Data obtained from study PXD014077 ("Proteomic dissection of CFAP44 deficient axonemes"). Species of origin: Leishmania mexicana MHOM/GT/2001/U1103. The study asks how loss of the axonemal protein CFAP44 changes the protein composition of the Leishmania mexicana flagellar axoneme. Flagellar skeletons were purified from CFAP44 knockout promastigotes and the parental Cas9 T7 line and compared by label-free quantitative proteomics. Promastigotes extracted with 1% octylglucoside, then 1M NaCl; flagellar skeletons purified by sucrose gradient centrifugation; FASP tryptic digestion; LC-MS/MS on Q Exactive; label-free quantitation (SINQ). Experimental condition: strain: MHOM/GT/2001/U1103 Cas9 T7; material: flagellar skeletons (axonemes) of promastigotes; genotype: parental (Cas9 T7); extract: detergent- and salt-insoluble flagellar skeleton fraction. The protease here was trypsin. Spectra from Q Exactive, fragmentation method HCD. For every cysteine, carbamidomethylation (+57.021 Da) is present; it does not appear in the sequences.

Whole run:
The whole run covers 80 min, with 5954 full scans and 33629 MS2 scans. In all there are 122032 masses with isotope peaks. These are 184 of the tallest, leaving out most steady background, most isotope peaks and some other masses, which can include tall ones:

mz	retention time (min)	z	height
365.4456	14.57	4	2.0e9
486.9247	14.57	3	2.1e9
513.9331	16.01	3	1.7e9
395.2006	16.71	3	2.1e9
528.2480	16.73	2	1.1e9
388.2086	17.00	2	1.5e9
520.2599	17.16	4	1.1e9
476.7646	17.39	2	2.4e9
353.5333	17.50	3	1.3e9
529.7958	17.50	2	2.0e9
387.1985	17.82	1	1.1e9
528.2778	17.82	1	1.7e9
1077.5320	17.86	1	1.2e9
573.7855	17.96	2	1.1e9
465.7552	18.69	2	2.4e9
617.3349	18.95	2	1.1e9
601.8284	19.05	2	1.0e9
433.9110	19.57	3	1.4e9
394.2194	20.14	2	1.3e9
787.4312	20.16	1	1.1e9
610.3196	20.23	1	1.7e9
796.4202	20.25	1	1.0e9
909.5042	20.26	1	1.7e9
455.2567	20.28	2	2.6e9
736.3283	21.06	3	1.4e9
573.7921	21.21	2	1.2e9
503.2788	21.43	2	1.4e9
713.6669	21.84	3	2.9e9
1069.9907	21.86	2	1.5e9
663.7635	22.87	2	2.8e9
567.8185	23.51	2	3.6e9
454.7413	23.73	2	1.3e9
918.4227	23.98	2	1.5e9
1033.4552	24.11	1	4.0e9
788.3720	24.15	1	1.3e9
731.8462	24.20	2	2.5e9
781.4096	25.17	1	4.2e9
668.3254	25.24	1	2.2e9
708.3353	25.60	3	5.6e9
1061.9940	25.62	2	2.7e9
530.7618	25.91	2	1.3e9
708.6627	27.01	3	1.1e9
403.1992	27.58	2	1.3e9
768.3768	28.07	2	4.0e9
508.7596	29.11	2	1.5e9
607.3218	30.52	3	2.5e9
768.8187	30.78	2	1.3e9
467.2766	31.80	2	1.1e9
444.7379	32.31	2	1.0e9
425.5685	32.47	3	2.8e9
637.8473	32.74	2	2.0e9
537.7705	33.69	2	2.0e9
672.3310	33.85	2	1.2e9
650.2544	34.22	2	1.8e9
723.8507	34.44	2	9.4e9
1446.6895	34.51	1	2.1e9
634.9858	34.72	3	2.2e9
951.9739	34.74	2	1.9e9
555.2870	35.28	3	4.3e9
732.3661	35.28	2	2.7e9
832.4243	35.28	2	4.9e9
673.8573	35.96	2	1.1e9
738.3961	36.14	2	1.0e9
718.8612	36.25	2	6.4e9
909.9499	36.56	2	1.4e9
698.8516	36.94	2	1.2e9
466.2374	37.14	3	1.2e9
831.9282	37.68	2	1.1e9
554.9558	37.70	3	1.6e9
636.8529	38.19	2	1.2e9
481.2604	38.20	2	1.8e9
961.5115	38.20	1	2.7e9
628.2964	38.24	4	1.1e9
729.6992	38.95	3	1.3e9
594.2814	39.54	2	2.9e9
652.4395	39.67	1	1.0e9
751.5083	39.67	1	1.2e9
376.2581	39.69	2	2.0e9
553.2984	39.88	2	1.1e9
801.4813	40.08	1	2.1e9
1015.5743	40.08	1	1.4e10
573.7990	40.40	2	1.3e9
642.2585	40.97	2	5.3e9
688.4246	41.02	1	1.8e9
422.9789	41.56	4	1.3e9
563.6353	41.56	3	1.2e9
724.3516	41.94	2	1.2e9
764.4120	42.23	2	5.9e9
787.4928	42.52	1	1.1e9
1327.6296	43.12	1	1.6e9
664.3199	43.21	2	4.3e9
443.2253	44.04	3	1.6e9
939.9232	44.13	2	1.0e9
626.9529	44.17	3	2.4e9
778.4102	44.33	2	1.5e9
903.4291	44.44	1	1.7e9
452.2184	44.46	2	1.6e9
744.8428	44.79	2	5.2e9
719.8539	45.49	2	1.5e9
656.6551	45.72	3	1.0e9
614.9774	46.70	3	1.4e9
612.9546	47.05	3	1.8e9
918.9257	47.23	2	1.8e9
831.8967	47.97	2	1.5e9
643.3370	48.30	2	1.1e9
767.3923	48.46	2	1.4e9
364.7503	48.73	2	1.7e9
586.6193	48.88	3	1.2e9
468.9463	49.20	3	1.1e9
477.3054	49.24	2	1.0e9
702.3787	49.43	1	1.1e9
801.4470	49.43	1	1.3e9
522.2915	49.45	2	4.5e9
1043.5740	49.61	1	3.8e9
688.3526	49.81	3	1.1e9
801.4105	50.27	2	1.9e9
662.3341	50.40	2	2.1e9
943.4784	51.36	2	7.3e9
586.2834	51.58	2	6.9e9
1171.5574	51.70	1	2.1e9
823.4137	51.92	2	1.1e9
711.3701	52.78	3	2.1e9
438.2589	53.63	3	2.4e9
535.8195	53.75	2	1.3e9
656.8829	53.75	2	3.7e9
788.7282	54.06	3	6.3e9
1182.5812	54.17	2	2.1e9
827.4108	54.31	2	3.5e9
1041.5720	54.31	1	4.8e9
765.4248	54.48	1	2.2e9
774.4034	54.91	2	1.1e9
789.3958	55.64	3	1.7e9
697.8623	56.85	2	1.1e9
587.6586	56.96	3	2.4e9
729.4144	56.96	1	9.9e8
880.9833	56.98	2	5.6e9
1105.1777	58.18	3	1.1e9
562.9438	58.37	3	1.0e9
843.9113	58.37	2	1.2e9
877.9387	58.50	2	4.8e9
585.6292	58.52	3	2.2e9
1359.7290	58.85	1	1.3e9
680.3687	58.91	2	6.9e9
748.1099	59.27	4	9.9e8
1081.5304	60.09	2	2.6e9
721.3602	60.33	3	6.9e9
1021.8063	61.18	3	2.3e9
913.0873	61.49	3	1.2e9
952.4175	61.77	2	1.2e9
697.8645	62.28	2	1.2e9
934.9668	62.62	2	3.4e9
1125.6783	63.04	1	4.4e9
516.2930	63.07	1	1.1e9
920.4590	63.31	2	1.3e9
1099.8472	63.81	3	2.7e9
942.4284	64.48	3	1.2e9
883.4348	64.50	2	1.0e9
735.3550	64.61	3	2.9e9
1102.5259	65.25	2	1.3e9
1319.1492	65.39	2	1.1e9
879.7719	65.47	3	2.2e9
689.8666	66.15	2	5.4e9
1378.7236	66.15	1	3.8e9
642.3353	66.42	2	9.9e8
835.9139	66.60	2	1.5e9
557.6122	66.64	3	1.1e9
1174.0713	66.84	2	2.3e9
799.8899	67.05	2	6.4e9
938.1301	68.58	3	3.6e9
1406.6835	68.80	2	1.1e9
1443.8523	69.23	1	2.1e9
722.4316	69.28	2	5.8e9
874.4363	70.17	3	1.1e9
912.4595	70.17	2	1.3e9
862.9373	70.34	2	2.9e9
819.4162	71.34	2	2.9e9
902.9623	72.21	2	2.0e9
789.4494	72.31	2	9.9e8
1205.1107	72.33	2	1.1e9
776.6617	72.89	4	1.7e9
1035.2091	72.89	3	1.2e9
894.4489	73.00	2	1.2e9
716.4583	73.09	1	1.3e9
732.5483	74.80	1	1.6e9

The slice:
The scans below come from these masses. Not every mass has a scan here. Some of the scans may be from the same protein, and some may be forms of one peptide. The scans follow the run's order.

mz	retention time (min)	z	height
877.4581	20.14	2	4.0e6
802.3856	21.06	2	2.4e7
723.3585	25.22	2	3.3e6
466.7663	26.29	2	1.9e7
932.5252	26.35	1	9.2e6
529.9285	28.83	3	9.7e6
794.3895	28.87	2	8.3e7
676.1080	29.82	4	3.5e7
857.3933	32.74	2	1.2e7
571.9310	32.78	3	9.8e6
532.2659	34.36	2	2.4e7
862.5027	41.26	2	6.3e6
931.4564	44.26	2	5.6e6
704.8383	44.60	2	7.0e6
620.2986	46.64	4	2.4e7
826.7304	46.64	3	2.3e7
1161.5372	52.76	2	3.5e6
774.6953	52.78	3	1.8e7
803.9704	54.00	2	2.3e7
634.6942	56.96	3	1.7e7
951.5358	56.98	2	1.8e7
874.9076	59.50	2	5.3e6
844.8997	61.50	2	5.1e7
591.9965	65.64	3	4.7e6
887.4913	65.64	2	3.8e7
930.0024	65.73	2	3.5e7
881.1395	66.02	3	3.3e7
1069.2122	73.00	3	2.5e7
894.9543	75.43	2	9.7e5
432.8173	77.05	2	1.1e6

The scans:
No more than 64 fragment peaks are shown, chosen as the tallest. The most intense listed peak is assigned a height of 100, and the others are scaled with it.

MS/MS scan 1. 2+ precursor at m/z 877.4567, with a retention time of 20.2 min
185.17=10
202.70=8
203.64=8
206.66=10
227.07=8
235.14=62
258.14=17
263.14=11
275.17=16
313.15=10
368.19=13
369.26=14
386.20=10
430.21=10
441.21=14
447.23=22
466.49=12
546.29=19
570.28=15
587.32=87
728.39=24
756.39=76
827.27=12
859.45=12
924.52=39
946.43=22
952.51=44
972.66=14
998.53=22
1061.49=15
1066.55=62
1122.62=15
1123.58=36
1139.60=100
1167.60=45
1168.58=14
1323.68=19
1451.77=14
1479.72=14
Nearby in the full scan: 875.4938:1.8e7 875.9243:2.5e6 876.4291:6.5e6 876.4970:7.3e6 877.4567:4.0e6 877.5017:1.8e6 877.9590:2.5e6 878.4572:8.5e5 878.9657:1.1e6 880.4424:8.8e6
Matched peaks: 275.17 y2 +QK, 587.32 y5 +PSQ, 998.53 y9, 369.26 b3 +VIR, 756.39 b6 +EEE, 952.51 b8 +PV, 1066.55 b9 +N, 1167.60 b10 +T, 258.14 y2-NH3, 386.20 y3-NH3, 570.28 y5-NH3, 185.17 a2, 728.39 a6, 924.52 a8, 1139.60 a10, 313.15 NTP internal, 441.21 PSQQ internal
Top candidate: VIREEEPVNTPSQQK (prob. 90%)

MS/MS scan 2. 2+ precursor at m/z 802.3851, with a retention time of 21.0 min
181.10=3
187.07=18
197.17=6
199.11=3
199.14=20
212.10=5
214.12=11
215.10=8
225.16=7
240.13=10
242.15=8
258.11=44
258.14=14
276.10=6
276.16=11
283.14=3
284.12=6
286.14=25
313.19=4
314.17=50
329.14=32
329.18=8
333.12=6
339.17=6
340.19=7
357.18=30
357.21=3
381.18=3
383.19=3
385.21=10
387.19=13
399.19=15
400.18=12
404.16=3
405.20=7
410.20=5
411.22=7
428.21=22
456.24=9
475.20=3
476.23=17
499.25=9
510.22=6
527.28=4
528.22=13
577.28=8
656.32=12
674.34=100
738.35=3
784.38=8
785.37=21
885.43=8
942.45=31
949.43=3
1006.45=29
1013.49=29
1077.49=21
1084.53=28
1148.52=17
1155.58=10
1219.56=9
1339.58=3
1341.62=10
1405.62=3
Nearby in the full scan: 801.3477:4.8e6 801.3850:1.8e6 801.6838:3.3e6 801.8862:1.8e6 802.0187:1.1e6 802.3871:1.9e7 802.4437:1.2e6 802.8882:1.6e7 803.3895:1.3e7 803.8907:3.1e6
Matched peaks: 276.16 y2 +EK, 405.20 y3 +E, 476.23 y4 +A, 577.28 y5 +T, 674.34 y6 +P, 949.43 y8 +M(ox)Q, 1006.45 y9 +G, 1077.49 y10 +A, 1148.52 y11 +A, 1219.56 y12 +A, 1405.62 y14 +DA, 199.14 b2 +VV, 314.17 b3 +D, 385.21 b4 +A, 456.24 b5 +A, 527.28 b6 +A, 258.14 y2-H2O, 387.19 y3-H2O, 656.32 y6-H2O, 785.37 y7-NH3, 885.43 y8-CH4SO, 942.45 y9-CH4SO, 1013.49 y10-CH4SO, 1084.53 y11-CH4SO, 1341.62 y14-CH4SO, 357.21 a4, 181.10 PT-H2O internal, 187.07 DA internal, 199.11 PT internal, 214.12 AAA internal, 215.10 VD internal, 258.11 DAA internal, 276.10 M(ox)Q internal, 286.14 VDA internal, 329.14 DAAA internal, 333.12 GM(ox)Q internal, 357.18 VDAA internal, 399.19 PTAE internal, 404.16 AGM(ox)Q internal
Top candidate: VVDAAAAGM(ox)QPTAEEK (prob. 99%)

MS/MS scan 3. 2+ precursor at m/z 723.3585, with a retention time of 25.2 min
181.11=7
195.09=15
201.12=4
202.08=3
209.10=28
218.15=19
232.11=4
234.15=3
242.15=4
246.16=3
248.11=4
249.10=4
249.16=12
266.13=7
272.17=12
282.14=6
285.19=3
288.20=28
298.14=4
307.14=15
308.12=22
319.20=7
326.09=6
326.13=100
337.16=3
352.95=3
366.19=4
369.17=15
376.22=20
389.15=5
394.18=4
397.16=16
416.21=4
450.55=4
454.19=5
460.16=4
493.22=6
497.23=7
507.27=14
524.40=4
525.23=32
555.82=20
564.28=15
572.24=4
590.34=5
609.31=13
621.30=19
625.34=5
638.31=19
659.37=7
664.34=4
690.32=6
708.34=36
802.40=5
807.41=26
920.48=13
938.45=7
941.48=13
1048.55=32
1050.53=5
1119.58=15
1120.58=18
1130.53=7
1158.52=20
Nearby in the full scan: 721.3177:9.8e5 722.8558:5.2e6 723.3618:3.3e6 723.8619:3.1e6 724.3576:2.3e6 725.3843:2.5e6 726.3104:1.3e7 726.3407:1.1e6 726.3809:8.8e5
Matched peaks: 218.15 y2 +AK, 319.20 y3 +T, 376.22 y4 +G, 507.27 y5 +M, 564.28 y6 +G, 621.30 y7 +G, 708.34 y8 +S, 807.41 y9 +V, 920.48 y10 +I, 1048.55 y12 +GA, 1119.58 y13 +A, 326.13 b3 +MGH, 397.16 b4 +A, 454.19 b5 +G, 525.23 b6 +A, 638.31 b7 +I, 938.45 b11, 201.12 y2-NH3, 690.32 y8-H2O, 308.12 b3-H2O, 298.14 a3, 369.17 a4, 497.23 a6, 181.11 HA-CO internal, 195.09 GH internal, 202.08 SGG internal, 209.10 HA internal, 242.15 GAI internal, 266.13 GHA internal, 337.16 HAGA internal, 1120.58 y13 iso1
Top candidate: MGHAGAIVSGGMGTAK as its M+1 isotope (prob. 99%)

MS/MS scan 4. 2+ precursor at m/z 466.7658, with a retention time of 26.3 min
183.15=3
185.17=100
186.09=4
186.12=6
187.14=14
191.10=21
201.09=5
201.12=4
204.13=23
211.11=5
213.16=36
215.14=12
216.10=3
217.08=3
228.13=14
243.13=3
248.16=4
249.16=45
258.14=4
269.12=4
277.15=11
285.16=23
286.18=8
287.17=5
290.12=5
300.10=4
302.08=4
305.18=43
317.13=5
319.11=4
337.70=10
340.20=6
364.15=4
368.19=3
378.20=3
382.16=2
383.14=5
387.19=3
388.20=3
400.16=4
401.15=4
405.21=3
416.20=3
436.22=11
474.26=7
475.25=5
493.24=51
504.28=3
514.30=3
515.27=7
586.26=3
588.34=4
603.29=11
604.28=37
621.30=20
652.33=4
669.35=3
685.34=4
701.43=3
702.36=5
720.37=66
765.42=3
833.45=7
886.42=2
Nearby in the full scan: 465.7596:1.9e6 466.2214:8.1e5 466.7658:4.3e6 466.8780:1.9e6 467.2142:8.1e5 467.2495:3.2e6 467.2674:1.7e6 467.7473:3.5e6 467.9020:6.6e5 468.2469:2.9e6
Matched peaks: 204.13 y2 +GK, 305.18 y3 +T, 436.22 y4 +M, 493.24 y5 +G, 621.30 y6 +Q, 720.37 y7 +V, 833.45 y8 +I, 213.16 b2 +VI, 186.12 y2-H2O, 287.17 y3-H2O, 603.29 y6-H2O, 604.28 y6-NH3, 702.36 y7-H2O, 185.17 a2, 186.09 QG internal, 228.13 VQ internal, 285.16 VQG internal, 290.12 GMT internal, 317.13 QGM internal, 416.20 VQGM internal
Top candidate: VIVQGMTGK (prob. 99%)

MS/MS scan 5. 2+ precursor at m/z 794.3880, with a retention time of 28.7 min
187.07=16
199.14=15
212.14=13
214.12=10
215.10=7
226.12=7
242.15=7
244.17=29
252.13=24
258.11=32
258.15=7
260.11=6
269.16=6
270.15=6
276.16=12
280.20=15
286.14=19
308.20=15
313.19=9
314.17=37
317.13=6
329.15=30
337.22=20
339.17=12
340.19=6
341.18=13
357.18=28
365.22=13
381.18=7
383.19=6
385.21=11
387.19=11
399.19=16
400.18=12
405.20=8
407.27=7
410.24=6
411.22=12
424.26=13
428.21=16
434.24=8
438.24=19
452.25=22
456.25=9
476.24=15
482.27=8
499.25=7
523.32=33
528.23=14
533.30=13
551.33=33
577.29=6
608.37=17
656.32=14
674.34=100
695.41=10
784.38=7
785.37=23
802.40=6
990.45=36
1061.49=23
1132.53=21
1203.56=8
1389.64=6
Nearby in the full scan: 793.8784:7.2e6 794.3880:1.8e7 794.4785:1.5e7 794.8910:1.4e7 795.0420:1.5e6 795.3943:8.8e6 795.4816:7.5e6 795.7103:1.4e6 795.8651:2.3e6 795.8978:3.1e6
Against scan 2, the neutral mass is about 15.99 Da lighter. Recurring here: that scan's b3, b4, b5, y2, y3, y4, y5 and y6. Moved by the same mass: that scan's y9 to 990.45, y10 to 1061.49, y11 to 1132.53, y12 to 1203.56, y14 to 1389.64.
Matched peaks: 276.16 y2 +EK, 405.20 y3 +E, 476.24 y4 +A, 577.29 y5 +T, 674.34 y6 +P, 802.40 y7 +Q, 990.45 y9 +GM, 1061.49 y10 +A, 1132.53 y11 +A, 1203.56 y12 +A, 1389.64 y14 +DA, 199.14 b2 +VV, 314.17 b3 +D, 385.21 b4 +A, 456.25 b5 +A, 258.15 y2-H2O, 387.19 y3-H2O, 656.32 y6-H2O, 784.38 y7-H2O, 438.24 b5-H2O, 214.12 AAA internal, 252.13 PTA-H2O internal, 258.11 DAA internal, 260.11 AGM internal, 270.15 PTA internal, 286.14 VDA internal, 317.13 GMQ internal, 329.15 DAAA internal, 357.18 VDAA internal, 399.19 PTAE internal, 528.23 PTAEE internal
Top candidate: VVDAAAAGMQPTAEEK (prob. 99%)

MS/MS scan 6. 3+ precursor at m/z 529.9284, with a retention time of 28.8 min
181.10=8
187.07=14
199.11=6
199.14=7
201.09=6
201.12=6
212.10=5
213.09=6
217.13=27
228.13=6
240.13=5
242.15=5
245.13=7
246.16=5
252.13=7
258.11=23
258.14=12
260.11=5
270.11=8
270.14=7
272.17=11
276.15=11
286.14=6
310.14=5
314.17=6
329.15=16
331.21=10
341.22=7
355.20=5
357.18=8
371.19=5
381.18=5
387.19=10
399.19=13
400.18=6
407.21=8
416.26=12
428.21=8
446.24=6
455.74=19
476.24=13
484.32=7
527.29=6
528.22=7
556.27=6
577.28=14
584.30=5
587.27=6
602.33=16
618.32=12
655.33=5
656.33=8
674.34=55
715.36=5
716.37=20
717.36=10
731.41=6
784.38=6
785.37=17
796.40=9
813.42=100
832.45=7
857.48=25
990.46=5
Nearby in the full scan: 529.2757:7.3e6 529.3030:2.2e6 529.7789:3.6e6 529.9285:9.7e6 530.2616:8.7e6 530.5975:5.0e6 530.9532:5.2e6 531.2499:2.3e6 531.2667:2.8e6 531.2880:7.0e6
Same neutral mass as scan 5, in a different charge state and at about the same time. Shared peaks include scan 5's b2, b3, y2, y4, y5, y6 and y9.
Matched peaks: 276.15 y2 +EK, 476.24 y4 +AE, 577.28 y5 +T, 674.34 y6 +P, 990.46 y9 +GMQ, 199.14 b2 +VV, 314.17 b3 +D, 527.29 b6 +AAA, 655.33 b8 +AG, 258.14 y2-H2O, 387.19 y3-H2O, 656.33 y6-H2O, 784.38 y7-H2O, 785.37 y7-NH3, 258.11 DAA internal, 260.11 AGM internal, 286.14 VDA internal, 329.15 DAAA internal, 357.18 VDAA internal, 399.19 PTAE internal
Top candidate: VVDAAAAGMQPTAEEK (prob. 99%)
Probable second peptide in the scan: FPPNGEAVAR, 2+, precursor 529.28. Ions: 245.13 b2, 246.16 y2, 416.26 y4, 602.33 y6, 716.37 y7, 813.42 y8

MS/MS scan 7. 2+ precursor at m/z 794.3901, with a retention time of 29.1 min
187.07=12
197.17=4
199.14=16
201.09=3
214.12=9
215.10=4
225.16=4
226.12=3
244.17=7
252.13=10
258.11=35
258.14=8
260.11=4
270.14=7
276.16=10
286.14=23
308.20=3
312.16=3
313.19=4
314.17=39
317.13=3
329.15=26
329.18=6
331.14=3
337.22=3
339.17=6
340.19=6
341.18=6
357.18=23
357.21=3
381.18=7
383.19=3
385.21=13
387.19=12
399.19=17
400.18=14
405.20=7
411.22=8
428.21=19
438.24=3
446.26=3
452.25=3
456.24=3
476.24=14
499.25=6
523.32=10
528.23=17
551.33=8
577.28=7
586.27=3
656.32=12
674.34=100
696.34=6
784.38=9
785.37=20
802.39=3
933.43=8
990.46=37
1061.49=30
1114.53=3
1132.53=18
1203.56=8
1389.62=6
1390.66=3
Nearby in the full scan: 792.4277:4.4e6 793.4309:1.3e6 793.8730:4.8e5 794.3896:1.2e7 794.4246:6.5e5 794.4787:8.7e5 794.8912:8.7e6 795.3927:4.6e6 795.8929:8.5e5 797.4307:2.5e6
Same neutral mass as scan 6, in a different charge state and at about the same time. Shared peaks include scan 6's b2, b3, y2, y4, y5, y6 and y9.
Matched peaks: 276.16 y2 +EK, 405.20 y3 +E, 476.24 y4 +A, 577.28 y5 +T, 674.34 y6 +P, 802.39 y7 +Q, 933.43 y8 +M, 990.46 y9 +G, 1061.49 y10 +A, 1132.53 y11 +A, 1203.56 y12 +A, 1389.62 y14 +DA, 199.14 b2 +VV, 314.17 b3 +D, 385.21 b4 +A, 456.24 b5 +A, 258.14 y2-H2O, 387.19 y3-H2O, 656.32 y6-H2O, 784.38 y7-H2O, 785.37 y7-NH3, 438.24 b5-H2O, 357.21 a4, 187.07 DA internal, 201.09 AE internal, 214.12 AAA internal, 215.10 VD internal, 226.12 QP internal, 252.13 PTA-H2O internal, 258.11 DAA internal, 260.11 MQ internal, 270.14 PTA internal, 286.14 VDA internal, 317.13 GMQ internal, 329.15 DAAA internal, 331.14 AAGM internal, 357.18 VDAA internal, 399.19 PTAE internal, 528.23 PTAEE internal
Top candidate: VVDAAAAGMQPTAEEK (prob. 99%)

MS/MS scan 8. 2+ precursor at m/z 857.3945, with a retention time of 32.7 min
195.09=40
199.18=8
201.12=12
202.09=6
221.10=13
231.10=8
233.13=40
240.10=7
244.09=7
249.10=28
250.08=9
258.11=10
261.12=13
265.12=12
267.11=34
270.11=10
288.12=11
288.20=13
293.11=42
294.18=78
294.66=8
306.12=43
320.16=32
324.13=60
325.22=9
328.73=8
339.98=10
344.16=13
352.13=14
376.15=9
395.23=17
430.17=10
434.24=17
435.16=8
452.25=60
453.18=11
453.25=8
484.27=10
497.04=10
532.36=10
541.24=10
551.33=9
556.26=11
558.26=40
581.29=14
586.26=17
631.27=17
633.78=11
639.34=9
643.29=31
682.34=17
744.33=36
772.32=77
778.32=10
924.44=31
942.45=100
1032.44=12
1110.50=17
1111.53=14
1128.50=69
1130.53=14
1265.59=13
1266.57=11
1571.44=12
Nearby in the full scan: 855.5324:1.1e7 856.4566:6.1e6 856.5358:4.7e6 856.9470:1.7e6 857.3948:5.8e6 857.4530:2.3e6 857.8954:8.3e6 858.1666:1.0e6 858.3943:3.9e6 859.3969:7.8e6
Matched peaks: 294.18 y2 +FK, 395.23 y3 +T, 452.25 y4 +G, 581.29 y5 +E, 682.34 y6 +T, 942.45 y8 +PY, 1128.50 y10 +GE, 1265.59 y11 +H, 320.16 b3 +GVY, 586.26 b5 +EH, 643.29 b6 +G, 772.32 b7 +E, 1032.44 b9 +PY, 434.24 y4-H2O, 924.44 y8-H2O, 1110.50 y10-H2O, 558.26 a5, 744.33 a7, 195.09 HG internal, 231.10 TE internal, 233.13 PY-CO internal, 249.10 EH-H2O internal, 261.12 PY internal, 265.12 YT internal, 267.11 EH internal, 270.11 TEG-H2O internal, 288.12 TEG internal, 293.11 YE internal, 306.12 EHG-H2O internal, 324.13 EHG internal, 430.17 YEH internal, 453.18 EHGE internal
Top candidate: GVYEHGEPYTEGTFK (prob. 99%)

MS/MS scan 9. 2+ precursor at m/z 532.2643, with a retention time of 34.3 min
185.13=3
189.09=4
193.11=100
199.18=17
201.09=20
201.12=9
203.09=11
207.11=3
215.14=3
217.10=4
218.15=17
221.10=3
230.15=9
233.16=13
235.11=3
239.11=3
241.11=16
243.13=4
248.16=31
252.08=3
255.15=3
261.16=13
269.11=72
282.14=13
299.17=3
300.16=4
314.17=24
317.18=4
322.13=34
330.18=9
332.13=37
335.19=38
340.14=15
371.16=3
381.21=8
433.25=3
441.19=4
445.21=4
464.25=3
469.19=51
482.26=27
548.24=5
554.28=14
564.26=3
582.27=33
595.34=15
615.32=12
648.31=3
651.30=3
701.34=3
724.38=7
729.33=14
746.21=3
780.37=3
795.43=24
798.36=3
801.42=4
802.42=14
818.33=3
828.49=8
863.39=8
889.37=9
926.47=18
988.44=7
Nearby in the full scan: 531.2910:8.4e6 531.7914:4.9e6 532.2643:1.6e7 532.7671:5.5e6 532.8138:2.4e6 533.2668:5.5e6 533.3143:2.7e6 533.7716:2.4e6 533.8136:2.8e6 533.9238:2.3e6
Matched peaks: 248.16 y2 +TK, 335.19 y3 +S, 482.26 y4 +F, 595.34 y5 +L, 795.43 y7 +AE, 926.47 y8 +M, 269.11 b2 +HM, 340.14 b3 +A, 469.19 b4 +E, 582.27 b5 +L, 729.33 b6 +F, 230.15 y2-H2O, 317.18 y3-H2O, 464.25 y4-H2O, 322.13 b3-H2O, 564.26 b5-H2O, 798.36 b7-H2O, 241.11 a2, 441.19 a4, 554.28 a5, 189.09 ST internal, 201.09 AE internal, 203.09 MA internal, 207.11 FS-CO internal, 215.14 EL-CO internal, 217.10 FS-H2O internal, 233.16 LF-CO internal, 235.11 FS internal, 243.13 EL internal, 261.16 LF internal, 314.17 AEL internal, 332.13 MAE internal, 445.21 MAEL internal
Top candidate: HMAELFSTK (prob. 99%)

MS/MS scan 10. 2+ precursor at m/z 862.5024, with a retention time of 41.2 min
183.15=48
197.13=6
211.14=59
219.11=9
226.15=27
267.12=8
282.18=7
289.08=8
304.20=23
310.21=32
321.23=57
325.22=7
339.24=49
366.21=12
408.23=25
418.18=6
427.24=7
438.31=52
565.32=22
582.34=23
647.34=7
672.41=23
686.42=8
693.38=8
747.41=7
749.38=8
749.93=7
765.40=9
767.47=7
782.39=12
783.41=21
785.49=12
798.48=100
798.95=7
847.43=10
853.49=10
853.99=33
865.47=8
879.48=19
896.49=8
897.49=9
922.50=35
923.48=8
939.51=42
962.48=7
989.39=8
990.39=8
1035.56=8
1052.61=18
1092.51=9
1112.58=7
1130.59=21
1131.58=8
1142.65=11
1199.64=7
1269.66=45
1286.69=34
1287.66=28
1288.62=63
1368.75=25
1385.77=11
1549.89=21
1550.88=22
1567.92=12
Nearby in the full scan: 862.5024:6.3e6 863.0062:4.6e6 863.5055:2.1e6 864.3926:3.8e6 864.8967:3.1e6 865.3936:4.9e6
Matched peaks: 582.34 y5, 939.51 y10, 1052.61 y11 +I, 1199.64 y12 +F, 1286.69 y13 +S, 1385.77 y14 +V, 693.38 y14 2+, 749.93 y15 2+ +I, 226.15 b2 +KP, 339.24 b3 +I, 438.31 b4 +V, 672.41 b6 +SF, 785.49 b7 +I, 1142.65 b12, 1549.89 b16, 565.32 y5-NH3, 865.47 y9-NH3, 922.50 y10-NH3, 1035.56 y11-NH3, 1269.66 y13-NH3, 1368.75 y14-NH3, 321.23 b3-H2O, 767.47 b7-H2O, 853.49 p-H2O 2+, 853.99 p-NH3 2+, 183.15 PI-CO internal, 211.14 PI internal, 310.21 PIV internal, 408.23 PPGR internal
Top candidate: KPIVSFIGGATAPPGRR (prob. 98%)

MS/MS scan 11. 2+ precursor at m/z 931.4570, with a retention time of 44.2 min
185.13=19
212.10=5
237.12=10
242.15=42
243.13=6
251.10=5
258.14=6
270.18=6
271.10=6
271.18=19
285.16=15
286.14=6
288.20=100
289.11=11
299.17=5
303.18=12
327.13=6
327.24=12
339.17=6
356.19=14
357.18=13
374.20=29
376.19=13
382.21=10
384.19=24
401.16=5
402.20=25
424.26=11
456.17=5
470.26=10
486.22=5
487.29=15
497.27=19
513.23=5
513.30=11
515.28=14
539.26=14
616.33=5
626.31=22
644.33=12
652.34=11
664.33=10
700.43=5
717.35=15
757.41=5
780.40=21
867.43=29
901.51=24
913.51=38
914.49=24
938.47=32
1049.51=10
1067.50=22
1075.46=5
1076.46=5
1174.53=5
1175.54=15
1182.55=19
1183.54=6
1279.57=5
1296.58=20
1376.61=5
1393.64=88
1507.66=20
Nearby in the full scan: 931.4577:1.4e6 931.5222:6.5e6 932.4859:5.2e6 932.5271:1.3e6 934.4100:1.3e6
Matched peaks: 376.19 y3 +SNR, 539.26 y4 +Y, 652.34 y5 +L, 780.40 y7 +GA, 867.43 y8 +S, 938.47 y9 +A, 1067.50 y10 +E, 1182.55 y11 +D, 1296.58 y12 +N, 1393.64 y13 +P, 1507.66 y14 +N, 185.13 b2 +AI, 242.15 b3 +G, 1049.51 y10-H2O, 1279.57 y12-NH3, 1376.61 y13-NH3, 285.16 GLN internal, 327.13 PND internal, 382.21 GLNP internal, 456.17 PNDE internal
Top candidate: AIGLNPNDEASGALYSNR (prob. 99%)

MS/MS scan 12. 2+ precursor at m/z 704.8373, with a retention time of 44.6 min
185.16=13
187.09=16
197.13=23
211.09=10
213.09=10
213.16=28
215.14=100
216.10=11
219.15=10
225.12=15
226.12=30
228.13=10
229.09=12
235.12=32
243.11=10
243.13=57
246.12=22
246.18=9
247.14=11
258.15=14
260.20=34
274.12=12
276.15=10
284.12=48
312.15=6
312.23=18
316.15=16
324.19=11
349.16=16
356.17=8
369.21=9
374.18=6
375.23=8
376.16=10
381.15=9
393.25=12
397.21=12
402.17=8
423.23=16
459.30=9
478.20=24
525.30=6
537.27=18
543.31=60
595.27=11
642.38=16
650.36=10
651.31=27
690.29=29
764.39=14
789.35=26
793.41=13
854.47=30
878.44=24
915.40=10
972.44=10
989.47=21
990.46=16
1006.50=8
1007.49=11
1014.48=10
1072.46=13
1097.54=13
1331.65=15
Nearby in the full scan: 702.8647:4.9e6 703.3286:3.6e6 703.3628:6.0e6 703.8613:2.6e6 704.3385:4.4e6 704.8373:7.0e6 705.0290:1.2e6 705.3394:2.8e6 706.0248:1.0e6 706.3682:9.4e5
Matched peaks: 276.15 y2 +EK, 423.23 y3 +F, 537.27 y4 +N, 651.31 y5 +N, 764.39 y6 +L, 878.44 y7 +N, 1006.50 y8 +Q, 216.10 b3 +AGS, 402.17 b4 +W, 258.15 y2-H2O, 989.47 y8-NH3, 374.18 a4
Top candidate: AGSWQNLNNFEK as its M+1 isotope (prob. 99%)

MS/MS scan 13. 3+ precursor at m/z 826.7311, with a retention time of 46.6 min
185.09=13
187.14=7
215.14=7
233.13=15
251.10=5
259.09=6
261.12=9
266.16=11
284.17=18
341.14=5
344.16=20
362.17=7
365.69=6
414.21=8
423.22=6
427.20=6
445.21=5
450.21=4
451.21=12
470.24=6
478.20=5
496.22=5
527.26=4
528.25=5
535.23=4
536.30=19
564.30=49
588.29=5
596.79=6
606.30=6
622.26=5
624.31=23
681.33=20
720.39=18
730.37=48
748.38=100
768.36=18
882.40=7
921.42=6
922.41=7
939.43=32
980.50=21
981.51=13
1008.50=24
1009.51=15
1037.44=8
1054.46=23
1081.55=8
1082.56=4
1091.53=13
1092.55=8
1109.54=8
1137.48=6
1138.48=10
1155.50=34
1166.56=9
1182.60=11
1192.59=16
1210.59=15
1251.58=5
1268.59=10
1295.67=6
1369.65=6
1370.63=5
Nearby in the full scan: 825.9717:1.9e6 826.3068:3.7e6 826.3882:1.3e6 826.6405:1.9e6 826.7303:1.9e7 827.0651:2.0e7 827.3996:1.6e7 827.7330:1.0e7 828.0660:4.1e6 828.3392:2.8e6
Matched peaks: 284.17 y2 +HK, 470.24 y4 +GE, 527.26 y5 +G, 624.31 y6 +P, 681.33 y7 +G, 768.36 y8 +S, 882.40 y9 +N, 939.43 y10 +G, 1054.46 y11 +D, 1155.50 y12 +T, 1268.59 y13 +L, 451.21 b3 +RYM, 564.30 b4 +L, 748.38 b6 +PS, 423.22 b7 2+ +P, 1008.50 b8 +Y, 1109.54 b9 +T, 1210.59 b10 +T, 266.16 y2-H2O, 606.30 y6-H2O, 921.42 y10-H2O, 922.41 y10-NH3, 1037.44 y11-NH3, 1137.48 y12-H2O, 1138.48 y12-NH3, 730.37 b6-H2O, 365.69 b6-H2O 2+, 414.21 b7-H2O 2+, 1091.53 b9-H2O, 1192.59 b10-H2O, 596.79 b10-H2O 2+, 536.30 a4, 720.39 a6, 980.50 a8, 1081.55 a9, 1182.60 a10, 185.09 PS internal, 187.14 TL-CO internal, 215.14 TL internal, 233.13 PY-CO internal, 261.12 PY internal, 341.14 PGGE internal, 344.16 PYT-H2O internal, 362.17 PYT internal, 445.21 PSPY internal, 478.20 PGGEH internal
Top candidate: RYMLPSPYTTLTDGNSGPGGEHK (prob. 99%)

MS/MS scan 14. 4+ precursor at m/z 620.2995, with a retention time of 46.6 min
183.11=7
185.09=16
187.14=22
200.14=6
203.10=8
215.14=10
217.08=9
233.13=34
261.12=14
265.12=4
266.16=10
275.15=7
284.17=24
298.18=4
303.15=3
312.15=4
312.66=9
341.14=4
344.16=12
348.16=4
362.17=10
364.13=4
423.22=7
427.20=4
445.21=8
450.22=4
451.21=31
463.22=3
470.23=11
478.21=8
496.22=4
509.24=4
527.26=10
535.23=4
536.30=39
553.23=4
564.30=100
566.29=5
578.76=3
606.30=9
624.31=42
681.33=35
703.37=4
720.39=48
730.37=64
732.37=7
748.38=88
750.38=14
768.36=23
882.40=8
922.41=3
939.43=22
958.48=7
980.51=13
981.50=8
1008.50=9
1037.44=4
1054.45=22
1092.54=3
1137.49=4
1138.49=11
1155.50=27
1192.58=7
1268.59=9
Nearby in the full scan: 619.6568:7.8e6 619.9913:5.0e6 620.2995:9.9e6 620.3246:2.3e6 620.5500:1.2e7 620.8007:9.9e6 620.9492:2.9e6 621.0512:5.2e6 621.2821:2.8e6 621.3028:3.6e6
Same neutral mass as scan 13, at another charge and at about the same time. Shared peaks include that scan's y6, y7, y8, y9, y10, y11, y12 and y13.
Matched peaks: 284.17 y2 +HK, 527.26 y5 +GGE, 624.31 y6 +P, 312.66 y6 2+, 681.33 y7 +G, 768.36 y8 +S, 882.40 y9 +N, 939.43 y10 +G, 1054.45 y11 +D, 1155.50 y12 +T, 1268.59 y13 +L, 451.21 b3 +RYM, 564.30 b4 +L, 748.38 b6 +PS, 423.22 b7 2+ +P, 1008.50 b8 +Y, 266.16 y2-H2O, 509.24 y5-H2O, 606.30 y6-H2O, 1137.49 y12-H2O, 303.15 b2-NH3, 730.37 b6-H2O, 1192.58 b10-H2O, 536.30 a4, 720.39 a6, 980.51 a8, 185.09 PS internal, 187.14 TL-CO internal, 203.10 TT internal, 215.14 TL internal, 217.08 TD internal, 233.13 PY-CO internal, 261.12 PY internal, 265.12 YT internal, 298.18 LPS internal, 341.14 PGGE internal, 344.16 PYT-H2O internal, 348.16 SPY internal, 362.17 PYT internal, 445.21 PSPY internal, 478.21 PGGEH internal
Top candidate: RYMLPSPYTTLTDGNSGPGGEHK (prob. 99%)

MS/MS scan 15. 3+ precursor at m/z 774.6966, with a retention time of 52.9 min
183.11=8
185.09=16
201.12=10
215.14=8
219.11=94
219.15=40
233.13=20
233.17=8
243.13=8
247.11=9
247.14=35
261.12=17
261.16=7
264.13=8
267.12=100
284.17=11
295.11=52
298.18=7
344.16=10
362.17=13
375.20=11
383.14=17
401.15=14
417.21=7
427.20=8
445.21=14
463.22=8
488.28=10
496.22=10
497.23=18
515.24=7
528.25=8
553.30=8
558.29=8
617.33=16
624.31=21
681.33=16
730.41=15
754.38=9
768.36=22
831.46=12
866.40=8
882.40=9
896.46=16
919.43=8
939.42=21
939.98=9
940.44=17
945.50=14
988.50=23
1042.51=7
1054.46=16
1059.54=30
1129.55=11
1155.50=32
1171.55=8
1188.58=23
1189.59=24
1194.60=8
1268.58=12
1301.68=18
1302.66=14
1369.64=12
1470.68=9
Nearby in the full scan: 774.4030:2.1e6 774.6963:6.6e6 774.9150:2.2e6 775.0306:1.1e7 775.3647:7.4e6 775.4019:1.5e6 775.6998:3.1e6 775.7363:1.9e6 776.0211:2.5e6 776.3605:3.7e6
Compared with scan 14, this peptide measures about 156.10 Da lighter. Recurring here: that scan's y6, y7, y8, y9, y10, y11, y12 and y13. Moved by the same mass: scan 14's b3 to 295.11 (b2 here).
Matched peaks: 284.17 y2 +HK, 264.13 y5 2+ +GGE, 624.31 y6 +P, 681.33 y7 +G, 768.36 y8 +S, 882.40 y9 +N, 939.42 y10 +G, 1054.46 y11 +D, 1155.50 y12 +T, 1268.58 y13 +L, 1369.64 y14 +T, 1470.68 y15 +T, 295.11 b2 +YM, 267.12 a2, 298.18 LPS internal, 344.16 PYT-H2O internal, 362.17 PYT internal, 445.21 PSPY internal, 463.22 PYTT internal
Top candidate: YMLPSPYTTLTDGNSGPGGEHK (prob. 99%)

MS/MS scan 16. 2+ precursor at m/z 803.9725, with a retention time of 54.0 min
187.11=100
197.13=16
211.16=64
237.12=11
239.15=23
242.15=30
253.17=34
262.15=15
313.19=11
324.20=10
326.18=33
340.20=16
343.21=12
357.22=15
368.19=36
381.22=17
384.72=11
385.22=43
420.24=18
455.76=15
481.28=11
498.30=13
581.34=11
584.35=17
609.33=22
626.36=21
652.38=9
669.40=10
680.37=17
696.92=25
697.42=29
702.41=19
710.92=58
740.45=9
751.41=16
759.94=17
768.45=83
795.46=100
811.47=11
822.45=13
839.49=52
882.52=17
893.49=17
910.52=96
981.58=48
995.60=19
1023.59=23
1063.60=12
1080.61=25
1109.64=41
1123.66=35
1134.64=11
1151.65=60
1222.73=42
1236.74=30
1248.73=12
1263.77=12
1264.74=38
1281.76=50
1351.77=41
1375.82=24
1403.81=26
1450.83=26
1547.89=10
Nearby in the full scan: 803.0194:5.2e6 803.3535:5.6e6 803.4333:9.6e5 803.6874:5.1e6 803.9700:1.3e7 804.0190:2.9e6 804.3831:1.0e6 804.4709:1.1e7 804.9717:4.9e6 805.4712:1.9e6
Matched peaks: 187.11 y2 +PA, 343.21 y3 +R, 584.35 y6 +GAL, 981.58 y11, 1109.64 y12 +Q, 1222.73 y13 +L, 1351.77 y14 +E, 1450.83 y15 +V, 385.22 b3 +RVE, 498.30 b4 +L, 626.36 b5 +Q, 420.24 b8 2+ +AAA, 455.76 b9 2+ +A, 1023.59 b10 +L, 1080.61 b11 +G, 1151.65 b12 +A, 1264.74 b13 +L, 710.92 b14 2+ +R, 326.18 y3-NH3, 239.15 b2-NH3, 368.19 b3-NH3, 481.28 b4-NH3, 609.33 b5-NH3, 680.37 b6-NH3, 751.41 b7-NH3, 822.45 b8-NH3, 893.49 b9-NH3, 1063.60 b11-NH3, 1134.64 b12-NH3, 1403.81 b14-NH3, 702.41 b14-NH3 2+, 357.22 a3, 995.60 a10, 1123.66 a12, 1236.74 a13, 795.46 p-NH3 2+, 242.15 LQ internal, 313.19 LQA internal
Top candidate: RVELQAAAALGALRPA (prob. 99%)

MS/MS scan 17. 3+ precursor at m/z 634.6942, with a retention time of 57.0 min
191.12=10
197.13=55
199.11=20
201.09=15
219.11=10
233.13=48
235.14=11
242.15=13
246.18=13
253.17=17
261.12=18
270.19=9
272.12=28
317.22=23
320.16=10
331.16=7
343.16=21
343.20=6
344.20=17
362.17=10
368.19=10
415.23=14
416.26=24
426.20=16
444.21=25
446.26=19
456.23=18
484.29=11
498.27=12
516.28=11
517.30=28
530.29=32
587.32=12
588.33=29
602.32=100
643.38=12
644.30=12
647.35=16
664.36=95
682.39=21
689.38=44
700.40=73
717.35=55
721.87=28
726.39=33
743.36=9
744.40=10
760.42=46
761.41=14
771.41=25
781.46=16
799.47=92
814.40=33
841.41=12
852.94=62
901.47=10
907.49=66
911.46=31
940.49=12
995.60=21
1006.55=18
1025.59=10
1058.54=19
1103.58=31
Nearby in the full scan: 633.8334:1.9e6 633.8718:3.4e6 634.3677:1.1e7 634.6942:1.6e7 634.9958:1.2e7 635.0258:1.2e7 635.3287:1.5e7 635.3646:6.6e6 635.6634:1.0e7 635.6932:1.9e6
Matched peaks: 246.18 y2 +VK, 317.22 y3 +A, 446.26 y4 +E, 517.30 y5 +A, 588.33 y6 +A, 689.38 y7 +T, 760.42 y8 +A, 907.49 y9 +F, 1006.55 y10 +V, 530.29 b6, 643.38 b7 +L, 700.40 b8 +G, 799.47 b9 +V, 995.60 b11 +PV, 682.39 b8-H2O, 781.46 b9-H2O, 242.15 ALG internal, 272.12 AAE internal, 320.16 FAT internal, 331.16 AGTT internal, 343.16 AAEA internal, 343.20 TALG internal, 344.20 PVF internal, 415.23 PVFA internal, 516.28 PVFAT internal, 587.32 PVFATA internal
Top candidate: KAGTTALGVPVFATAAEAVK (prob. 99%)

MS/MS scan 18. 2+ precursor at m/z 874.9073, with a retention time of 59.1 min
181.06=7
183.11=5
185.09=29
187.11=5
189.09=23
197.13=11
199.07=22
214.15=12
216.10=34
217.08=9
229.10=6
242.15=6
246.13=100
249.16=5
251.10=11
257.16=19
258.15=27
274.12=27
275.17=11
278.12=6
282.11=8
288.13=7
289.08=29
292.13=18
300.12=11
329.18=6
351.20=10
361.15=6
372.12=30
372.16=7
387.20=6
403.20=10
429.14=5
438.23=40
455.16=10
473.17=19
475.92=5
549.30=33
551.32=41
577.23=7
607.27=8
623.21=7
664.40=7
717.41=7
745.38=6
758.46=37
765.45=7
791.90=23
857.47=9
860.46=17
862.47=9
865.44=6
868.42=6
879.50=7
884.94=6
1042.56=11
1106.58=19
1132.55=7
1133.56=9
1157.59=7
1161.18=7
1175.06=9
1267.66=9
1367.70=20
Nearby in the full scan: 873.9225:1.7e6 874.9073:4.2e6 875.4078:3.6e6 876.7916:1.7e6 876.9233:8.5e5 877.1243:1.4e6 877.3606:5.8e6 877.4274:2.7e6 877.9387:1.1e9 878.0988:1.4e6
Matched peaks: 275.17 y2 +QK, 438.23 y3 +Y, 551.32 y4 +L, 664.40 y5 +I, 765.45 y6 +T, 879.50 y7 +N, 1042.56 y8 +Y, 1157.59 y9 +D, 289.08 b2 +(ac)-MD, 257.16 y2-H2O, 258.15 y2-NH3, 862.47 y7-NH3, 372.12 b3-H2O, 473.17 b4-H2O, 329.18 NTI internal
Top candidate: (ac)-MDTTTDYNTILYQK (prob. 99%)

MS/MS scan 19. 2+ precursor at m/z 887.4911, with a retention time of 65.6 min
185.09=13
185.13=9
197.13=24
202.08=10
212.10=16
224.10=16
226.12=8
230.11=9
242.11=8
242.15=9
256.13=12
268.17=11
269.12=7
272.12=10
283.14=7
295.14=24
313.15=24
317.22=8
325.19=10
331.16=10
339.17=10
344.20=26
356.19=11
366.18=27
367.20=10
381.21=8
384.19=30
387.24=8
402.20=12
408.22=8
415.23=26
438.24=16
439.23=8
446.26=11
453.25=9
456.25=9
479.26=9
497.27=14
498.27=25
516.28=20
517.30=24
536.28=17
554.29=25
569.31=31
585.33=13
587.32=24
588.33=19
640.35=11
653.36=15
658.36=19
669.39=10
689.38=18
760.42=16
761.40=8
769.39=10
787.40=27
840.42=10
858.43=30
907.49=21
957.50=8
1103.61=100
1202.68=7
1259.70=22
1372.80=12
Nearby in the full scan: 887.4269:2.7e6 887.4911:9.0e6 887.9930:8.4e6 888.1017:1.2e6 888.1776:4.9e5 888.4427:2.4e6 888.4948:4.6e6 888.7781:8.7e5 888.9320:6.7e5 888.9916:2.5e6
Against scan 17, the neutral mass is about 128.09 Da lighter. The peaks in common include scan 17's y3, y4, y5, y6, y7, y8 and y9. Shifted by that mass: scan 17's b6 to 402.20 (b5 here).
Matched peaks: 317.22 y3 +AVK, 446.26 y4 +E, 517.30 y5 +A, 588.33 y6 +A, 689.38 y7 +T, 760.42 y8 +A, 907.49 y9 +F, 1103.61 y11 +PV, 1202.68 y12 +V, 1259.70 y13 +G, 230.11 b3 +AGT, 331.16 b4 +T, 402.20 b5 +A, 212.10 b3-H2O, 313.15 b4-H2O, 384.19 b5-H2O, 497.27 b6-H2O, 554.29 b7-H2O, 653.36 b8-H2O, 242.15 ALG internal, 272.12 AAE internal, 344.20 PVF internal, 415.23 PVFA internal, 516.28 PVFAT internal, 587.32 PVFATA internal
Top candidate: AGTTALGVPVFATAAEAVK (prob. 99%)

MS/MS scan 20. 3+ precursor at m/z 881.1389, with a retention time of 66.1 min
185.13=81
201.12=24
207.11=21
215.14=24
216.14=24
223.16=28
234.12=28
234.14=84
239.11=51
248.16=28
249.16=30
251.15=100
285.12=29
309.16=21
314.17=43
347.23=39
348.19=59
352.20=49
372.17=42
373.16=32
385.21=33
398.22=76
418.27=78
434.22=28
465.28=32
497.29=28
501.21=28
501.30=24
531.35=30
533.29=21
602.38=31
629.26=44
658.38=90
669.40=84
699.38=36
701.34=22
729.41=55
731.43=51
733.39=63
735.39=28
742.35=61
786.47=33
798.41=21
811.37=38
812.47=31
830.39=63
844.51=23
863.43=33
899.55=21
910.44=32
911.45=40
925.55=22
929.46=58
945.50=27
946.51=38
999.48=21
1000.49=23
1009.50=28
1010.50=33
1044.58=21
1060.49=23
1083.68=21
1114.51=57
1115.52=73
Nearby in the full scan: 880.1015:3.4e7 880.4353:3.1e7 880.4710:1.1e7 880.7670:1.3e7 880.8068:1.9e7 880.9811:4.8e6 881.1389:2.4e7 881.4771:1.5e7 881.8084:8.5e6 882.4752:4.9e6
Matched peaks: 234.14 y2 +SK, 347.23 y3 +L, 418.27 y4 +A, 531.35 y5 +I, 602.38 y6 +A, 731.43 y7 +E, 844.51 y8 +L, 1044.58 y10 +EA, 185.13 b2 +IA, 348.19 b3 +Y, 699.38 b6 +LTH, 812.47 b7 +I, 925.55 b8 +L, 798.41 b14 2+, 216.14 y2-H2O, 201.12 y4-NH3 2+, 1010.50 b18-H2O 2+, 314.17 EAL internal, 352.20 LTH internal, 385.21 ALEA internal, 465.28 LTHI internal
Top candidate: IAYLTHILHTTSEDEALEAIALSK as its M+2 isotope (prob. 99%)

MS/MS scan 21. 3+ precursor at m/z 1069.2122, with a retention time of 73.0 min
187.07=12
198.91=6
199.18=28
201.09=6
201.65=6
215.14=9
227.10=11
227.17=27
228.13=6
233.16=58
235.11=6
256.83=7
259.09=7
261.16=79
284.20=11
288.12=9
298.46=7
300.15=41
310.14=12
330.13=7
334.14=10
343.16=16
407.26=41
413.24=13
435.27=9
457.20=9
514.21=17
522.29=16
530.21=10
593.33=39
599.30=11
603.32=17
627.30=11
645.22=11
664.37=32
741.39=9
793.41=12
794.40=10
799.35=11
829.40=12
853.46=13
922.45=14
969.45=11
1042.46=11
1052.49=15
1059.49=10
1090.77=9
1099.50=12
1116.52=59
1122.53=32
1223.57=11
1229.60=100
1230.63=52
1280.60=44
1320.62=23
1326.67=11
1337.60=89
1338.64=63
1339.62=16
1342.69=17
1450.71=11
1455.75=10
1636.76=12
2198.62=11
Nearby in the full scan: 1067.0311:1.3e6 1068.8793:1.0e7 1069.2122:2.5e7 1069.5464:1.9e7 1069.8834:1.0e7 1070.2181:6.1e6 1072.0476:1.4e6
Matched peaks: 407.26 y3 +FIK, 522.29 y4 +D, 593.33 y5 +A, 664.37 y6 +A, 793.41 y7 +E, 922.45 y8 +E, 1122.53 y10 +AE, 1223.57 y11 +T, 1280.60 y12 +G, 1337.60 y13 +G, 1450.71 y14 +I, 1636.76 y16 +GE, 261.16 b2 +LF, 603.32 b5 +LND, 829.40 b7 +PE, 1059.49 b9 +TE, 1116.52 b10 +G, 1229.60 b11 +I, 1342.69 b12 +I, 1455.75 b13 +L, 1042.46 b9-NH3, 1099.50 b10-NH3, 233.16 a2, 187.07 EG internal, 199.18 II-CO internal, 201.09 AE internal, 227.10 PE internal, 227.17 II internal, 228.13 LN internal, 259.09 EE internal, 284.20 GII internal, 288.12 TEG internal, 300.15 EGI internal, 330.13 AEE internal, 334.14 ADF internal, 343.16 LND internal, 413.24 EGII internal, 514.21 PETEG internal, 627.30 PETEGI internal
Top candidate: LFLNDPETEGIILIGEIGGTAEEEAADFIK as its M+1 isotope (prob. 99%)

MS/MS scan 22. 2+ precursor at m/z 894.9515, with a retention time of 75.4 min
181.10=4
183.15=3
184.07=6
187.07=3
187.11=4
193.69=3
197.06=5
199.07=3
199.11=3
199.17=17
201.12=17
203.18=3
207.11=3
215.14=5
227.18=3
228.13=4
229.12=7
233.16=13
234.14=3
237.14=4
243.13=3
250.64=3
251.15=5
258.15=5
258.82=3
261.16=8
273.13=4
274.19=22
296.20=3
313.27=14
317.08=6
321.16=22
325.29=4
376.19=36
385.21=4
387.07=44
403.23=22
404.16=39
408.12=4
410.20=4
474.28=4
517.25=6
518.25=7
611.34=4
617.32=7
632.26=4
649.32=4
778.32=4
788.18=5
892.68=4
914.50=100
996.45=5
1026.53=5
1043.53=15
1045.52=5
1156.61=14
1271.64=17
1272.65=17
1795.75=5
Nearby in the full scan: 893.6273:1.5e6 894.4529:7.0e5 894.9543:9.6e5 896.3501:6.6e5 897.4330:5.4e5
Matched peaks: -
Top candidate: none found

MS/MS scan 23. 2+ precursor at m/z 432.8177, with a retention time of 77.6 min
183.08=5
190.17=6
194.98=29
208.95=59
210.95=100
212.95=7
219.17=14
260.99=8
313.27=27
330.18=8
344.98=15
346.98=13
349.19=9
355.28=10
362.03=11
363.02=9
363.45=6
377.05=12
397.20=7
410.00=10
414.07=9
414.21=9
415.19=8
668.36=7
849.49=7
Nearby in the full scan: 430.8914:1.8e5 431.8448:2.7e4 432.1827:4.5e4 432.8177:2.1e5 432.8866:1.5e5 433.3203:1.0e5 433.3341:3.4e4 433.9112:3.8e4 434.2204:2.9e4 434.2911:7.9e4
Matched peaks: -
Top candidate: unidentified

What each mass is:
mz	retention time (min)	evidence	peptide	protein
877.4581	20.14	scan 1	VIREEEPVNTPSQQK	Uncharacterized protein (E9AUQ0)
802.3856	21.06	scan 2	VVDAAAAGM(ox)QPTAEEK	Uncharacterized protein (E9AUQ0)
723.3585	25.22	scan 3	MGHAGAIVSGGMGTAK as its M+1 isotope	Succinate--CoA ligase [ADP-forming] subunit alpha, mitochondrial (E9AXU6)
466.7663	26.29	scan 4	VIVQGMTGK	Succinate--CoA ligase [ADP-forming] subunit alpha, mitochondrial (E9AXU6)
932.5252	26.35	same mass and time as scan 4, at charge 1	VIVQGMTGK	Succinate--CoA ligase [ADP-forming] subunit alpha, mitochondrial (E9AXU6)
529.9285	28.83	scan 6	VVDAAAAGMQPTAEEK	Uncharacterized protein (E9AUQ0)
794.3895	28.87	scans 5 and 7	VVDAAAAGMQPTAEEK	Uncharacterized protein (E9AUQ0)
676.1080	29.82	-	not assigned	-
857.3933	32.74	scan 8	GVYEHGEPYTEGTFK	Uncharacterized protein (E9AUQ0)
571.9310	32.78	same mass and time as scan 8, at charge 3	GVYEHGEPYTEGTFK	Uncharacterized protein (E9AUQ0)
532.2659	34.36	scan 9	HMAELFSTK	Succinate--CoA ligase [ADP-forming] subunit alpha, mitochondrial (E9AXU6)
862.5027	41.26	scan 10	KPIVSFIGGATAPPGRR	Succinate--CoA ligase [ADP-forming] subunit alpha, mitochondrial (E9AXU6)
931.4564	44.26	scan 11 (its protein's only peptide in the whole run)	AIGLNPNDEASGALYSNR	Stress-inducible protein STI1 homolog (E9ASC5) (rests on one peptide)
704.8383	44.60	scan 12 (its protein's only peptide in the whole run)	AGSWQNLNNFEK as its M+1 isotope	Stress-inducible protein STI1 homolog (E9ASC5) (rests on one peptide)
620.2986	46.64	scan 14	RYMLPSPYTTLTDGNSGPGGEHK	Uncharacterized protein (E9APL9)
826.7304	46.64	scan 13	RYMLPSPYTTLTDGNSGPGGEHK	Uncharacterized protein (E9APL9)
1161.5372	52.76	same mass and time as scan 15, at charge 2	YMLPSPYTTLTDGNSGPGGEHK	Uncharacterized protein (E9APL9)
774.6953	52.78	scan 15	YMLPSPYTTLTDGNSGPGGEHK	Uncharacterized protein (E9APL9)
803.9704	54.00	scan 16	RVELQAAAALGALRPA	Uncharacterized protein (E9APL9)
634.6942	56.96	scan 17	KAGTTALGVPVFATAAEAVK	Succinate--CoA ligase [ADP-forming] subunit alpha, mitochondrial (E9AXU6)
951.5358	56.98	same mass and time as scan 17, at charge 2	KAGTTALGVPVFATAAEAVK	Succinate--CoA ligase [ADP-forming] subunit alpha, mitochondrial (E9AXU6)
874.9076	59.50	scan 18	(ac)-MDTTTDYNTILYQK	Uncharacterized protein (E9AUQ0)
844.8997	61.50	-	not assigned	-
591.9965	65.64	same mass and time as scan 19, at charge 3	AGTTALGVPVFATAAEAVK	Succinate--CoA ligase [ADP-forming] subunit alpha, mitochondrial (E9AXU6)
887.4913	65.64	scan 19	AGTTALGVPVFATAAEAVK	Succinate--CoA ligase [ADP-forming] subunit alpha, mitochondrial (E9AXU6)
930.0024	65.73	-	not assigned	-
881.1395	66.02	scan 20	IAYLTHILHTTSEDEALEAIALSK as its M+2 isotope	Uncharacterized protein (E9APL9)
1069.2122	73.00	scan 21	LFLNDPETEGIILIGEIGGTAEEEAADFIK as its M+1 isotope	Succinate--CoA ligase [ADP-forming] subunit alpha, mitochondrial (E9AXU6)
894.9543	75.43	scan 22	not assigned	-
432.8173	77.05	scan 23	not assigned	-

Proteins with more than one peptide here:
- Scans 1, 2, 5, 6, 7, 8 and 18: 4 peptides of Uncharacterized protein (LMXM_20_1110, E9AUQ0). These scans cover residues 1-14, 21-36, 529-543 and 660-674 of its 1142 residues.
- Scans 3, 4, 9, 10, 17, 19 and 21: 7 peptides of Succinate--CoA ligase [ADP-forming] subunit alpha, mitochondrial (LMXM_25_2130, E9AXU6). These scans cover residues 17-25, 49-68, 201-230, 236-268 and 291-299 of its 299 residues.
- Scans 11 and 12: 2 peptides of Stress-inducible protein STI1 homolog (LMXM_36_0070, E9ASC5). These scans cover residues 27-56 of its 255 residues.
- Scans 13, 14, 15, 16 and 20: 4 peptides of Uncharacterized protein (LMXM_14_0260, E9APL9). These scans cover residues 637-683 and 707-722 of its 722 residues.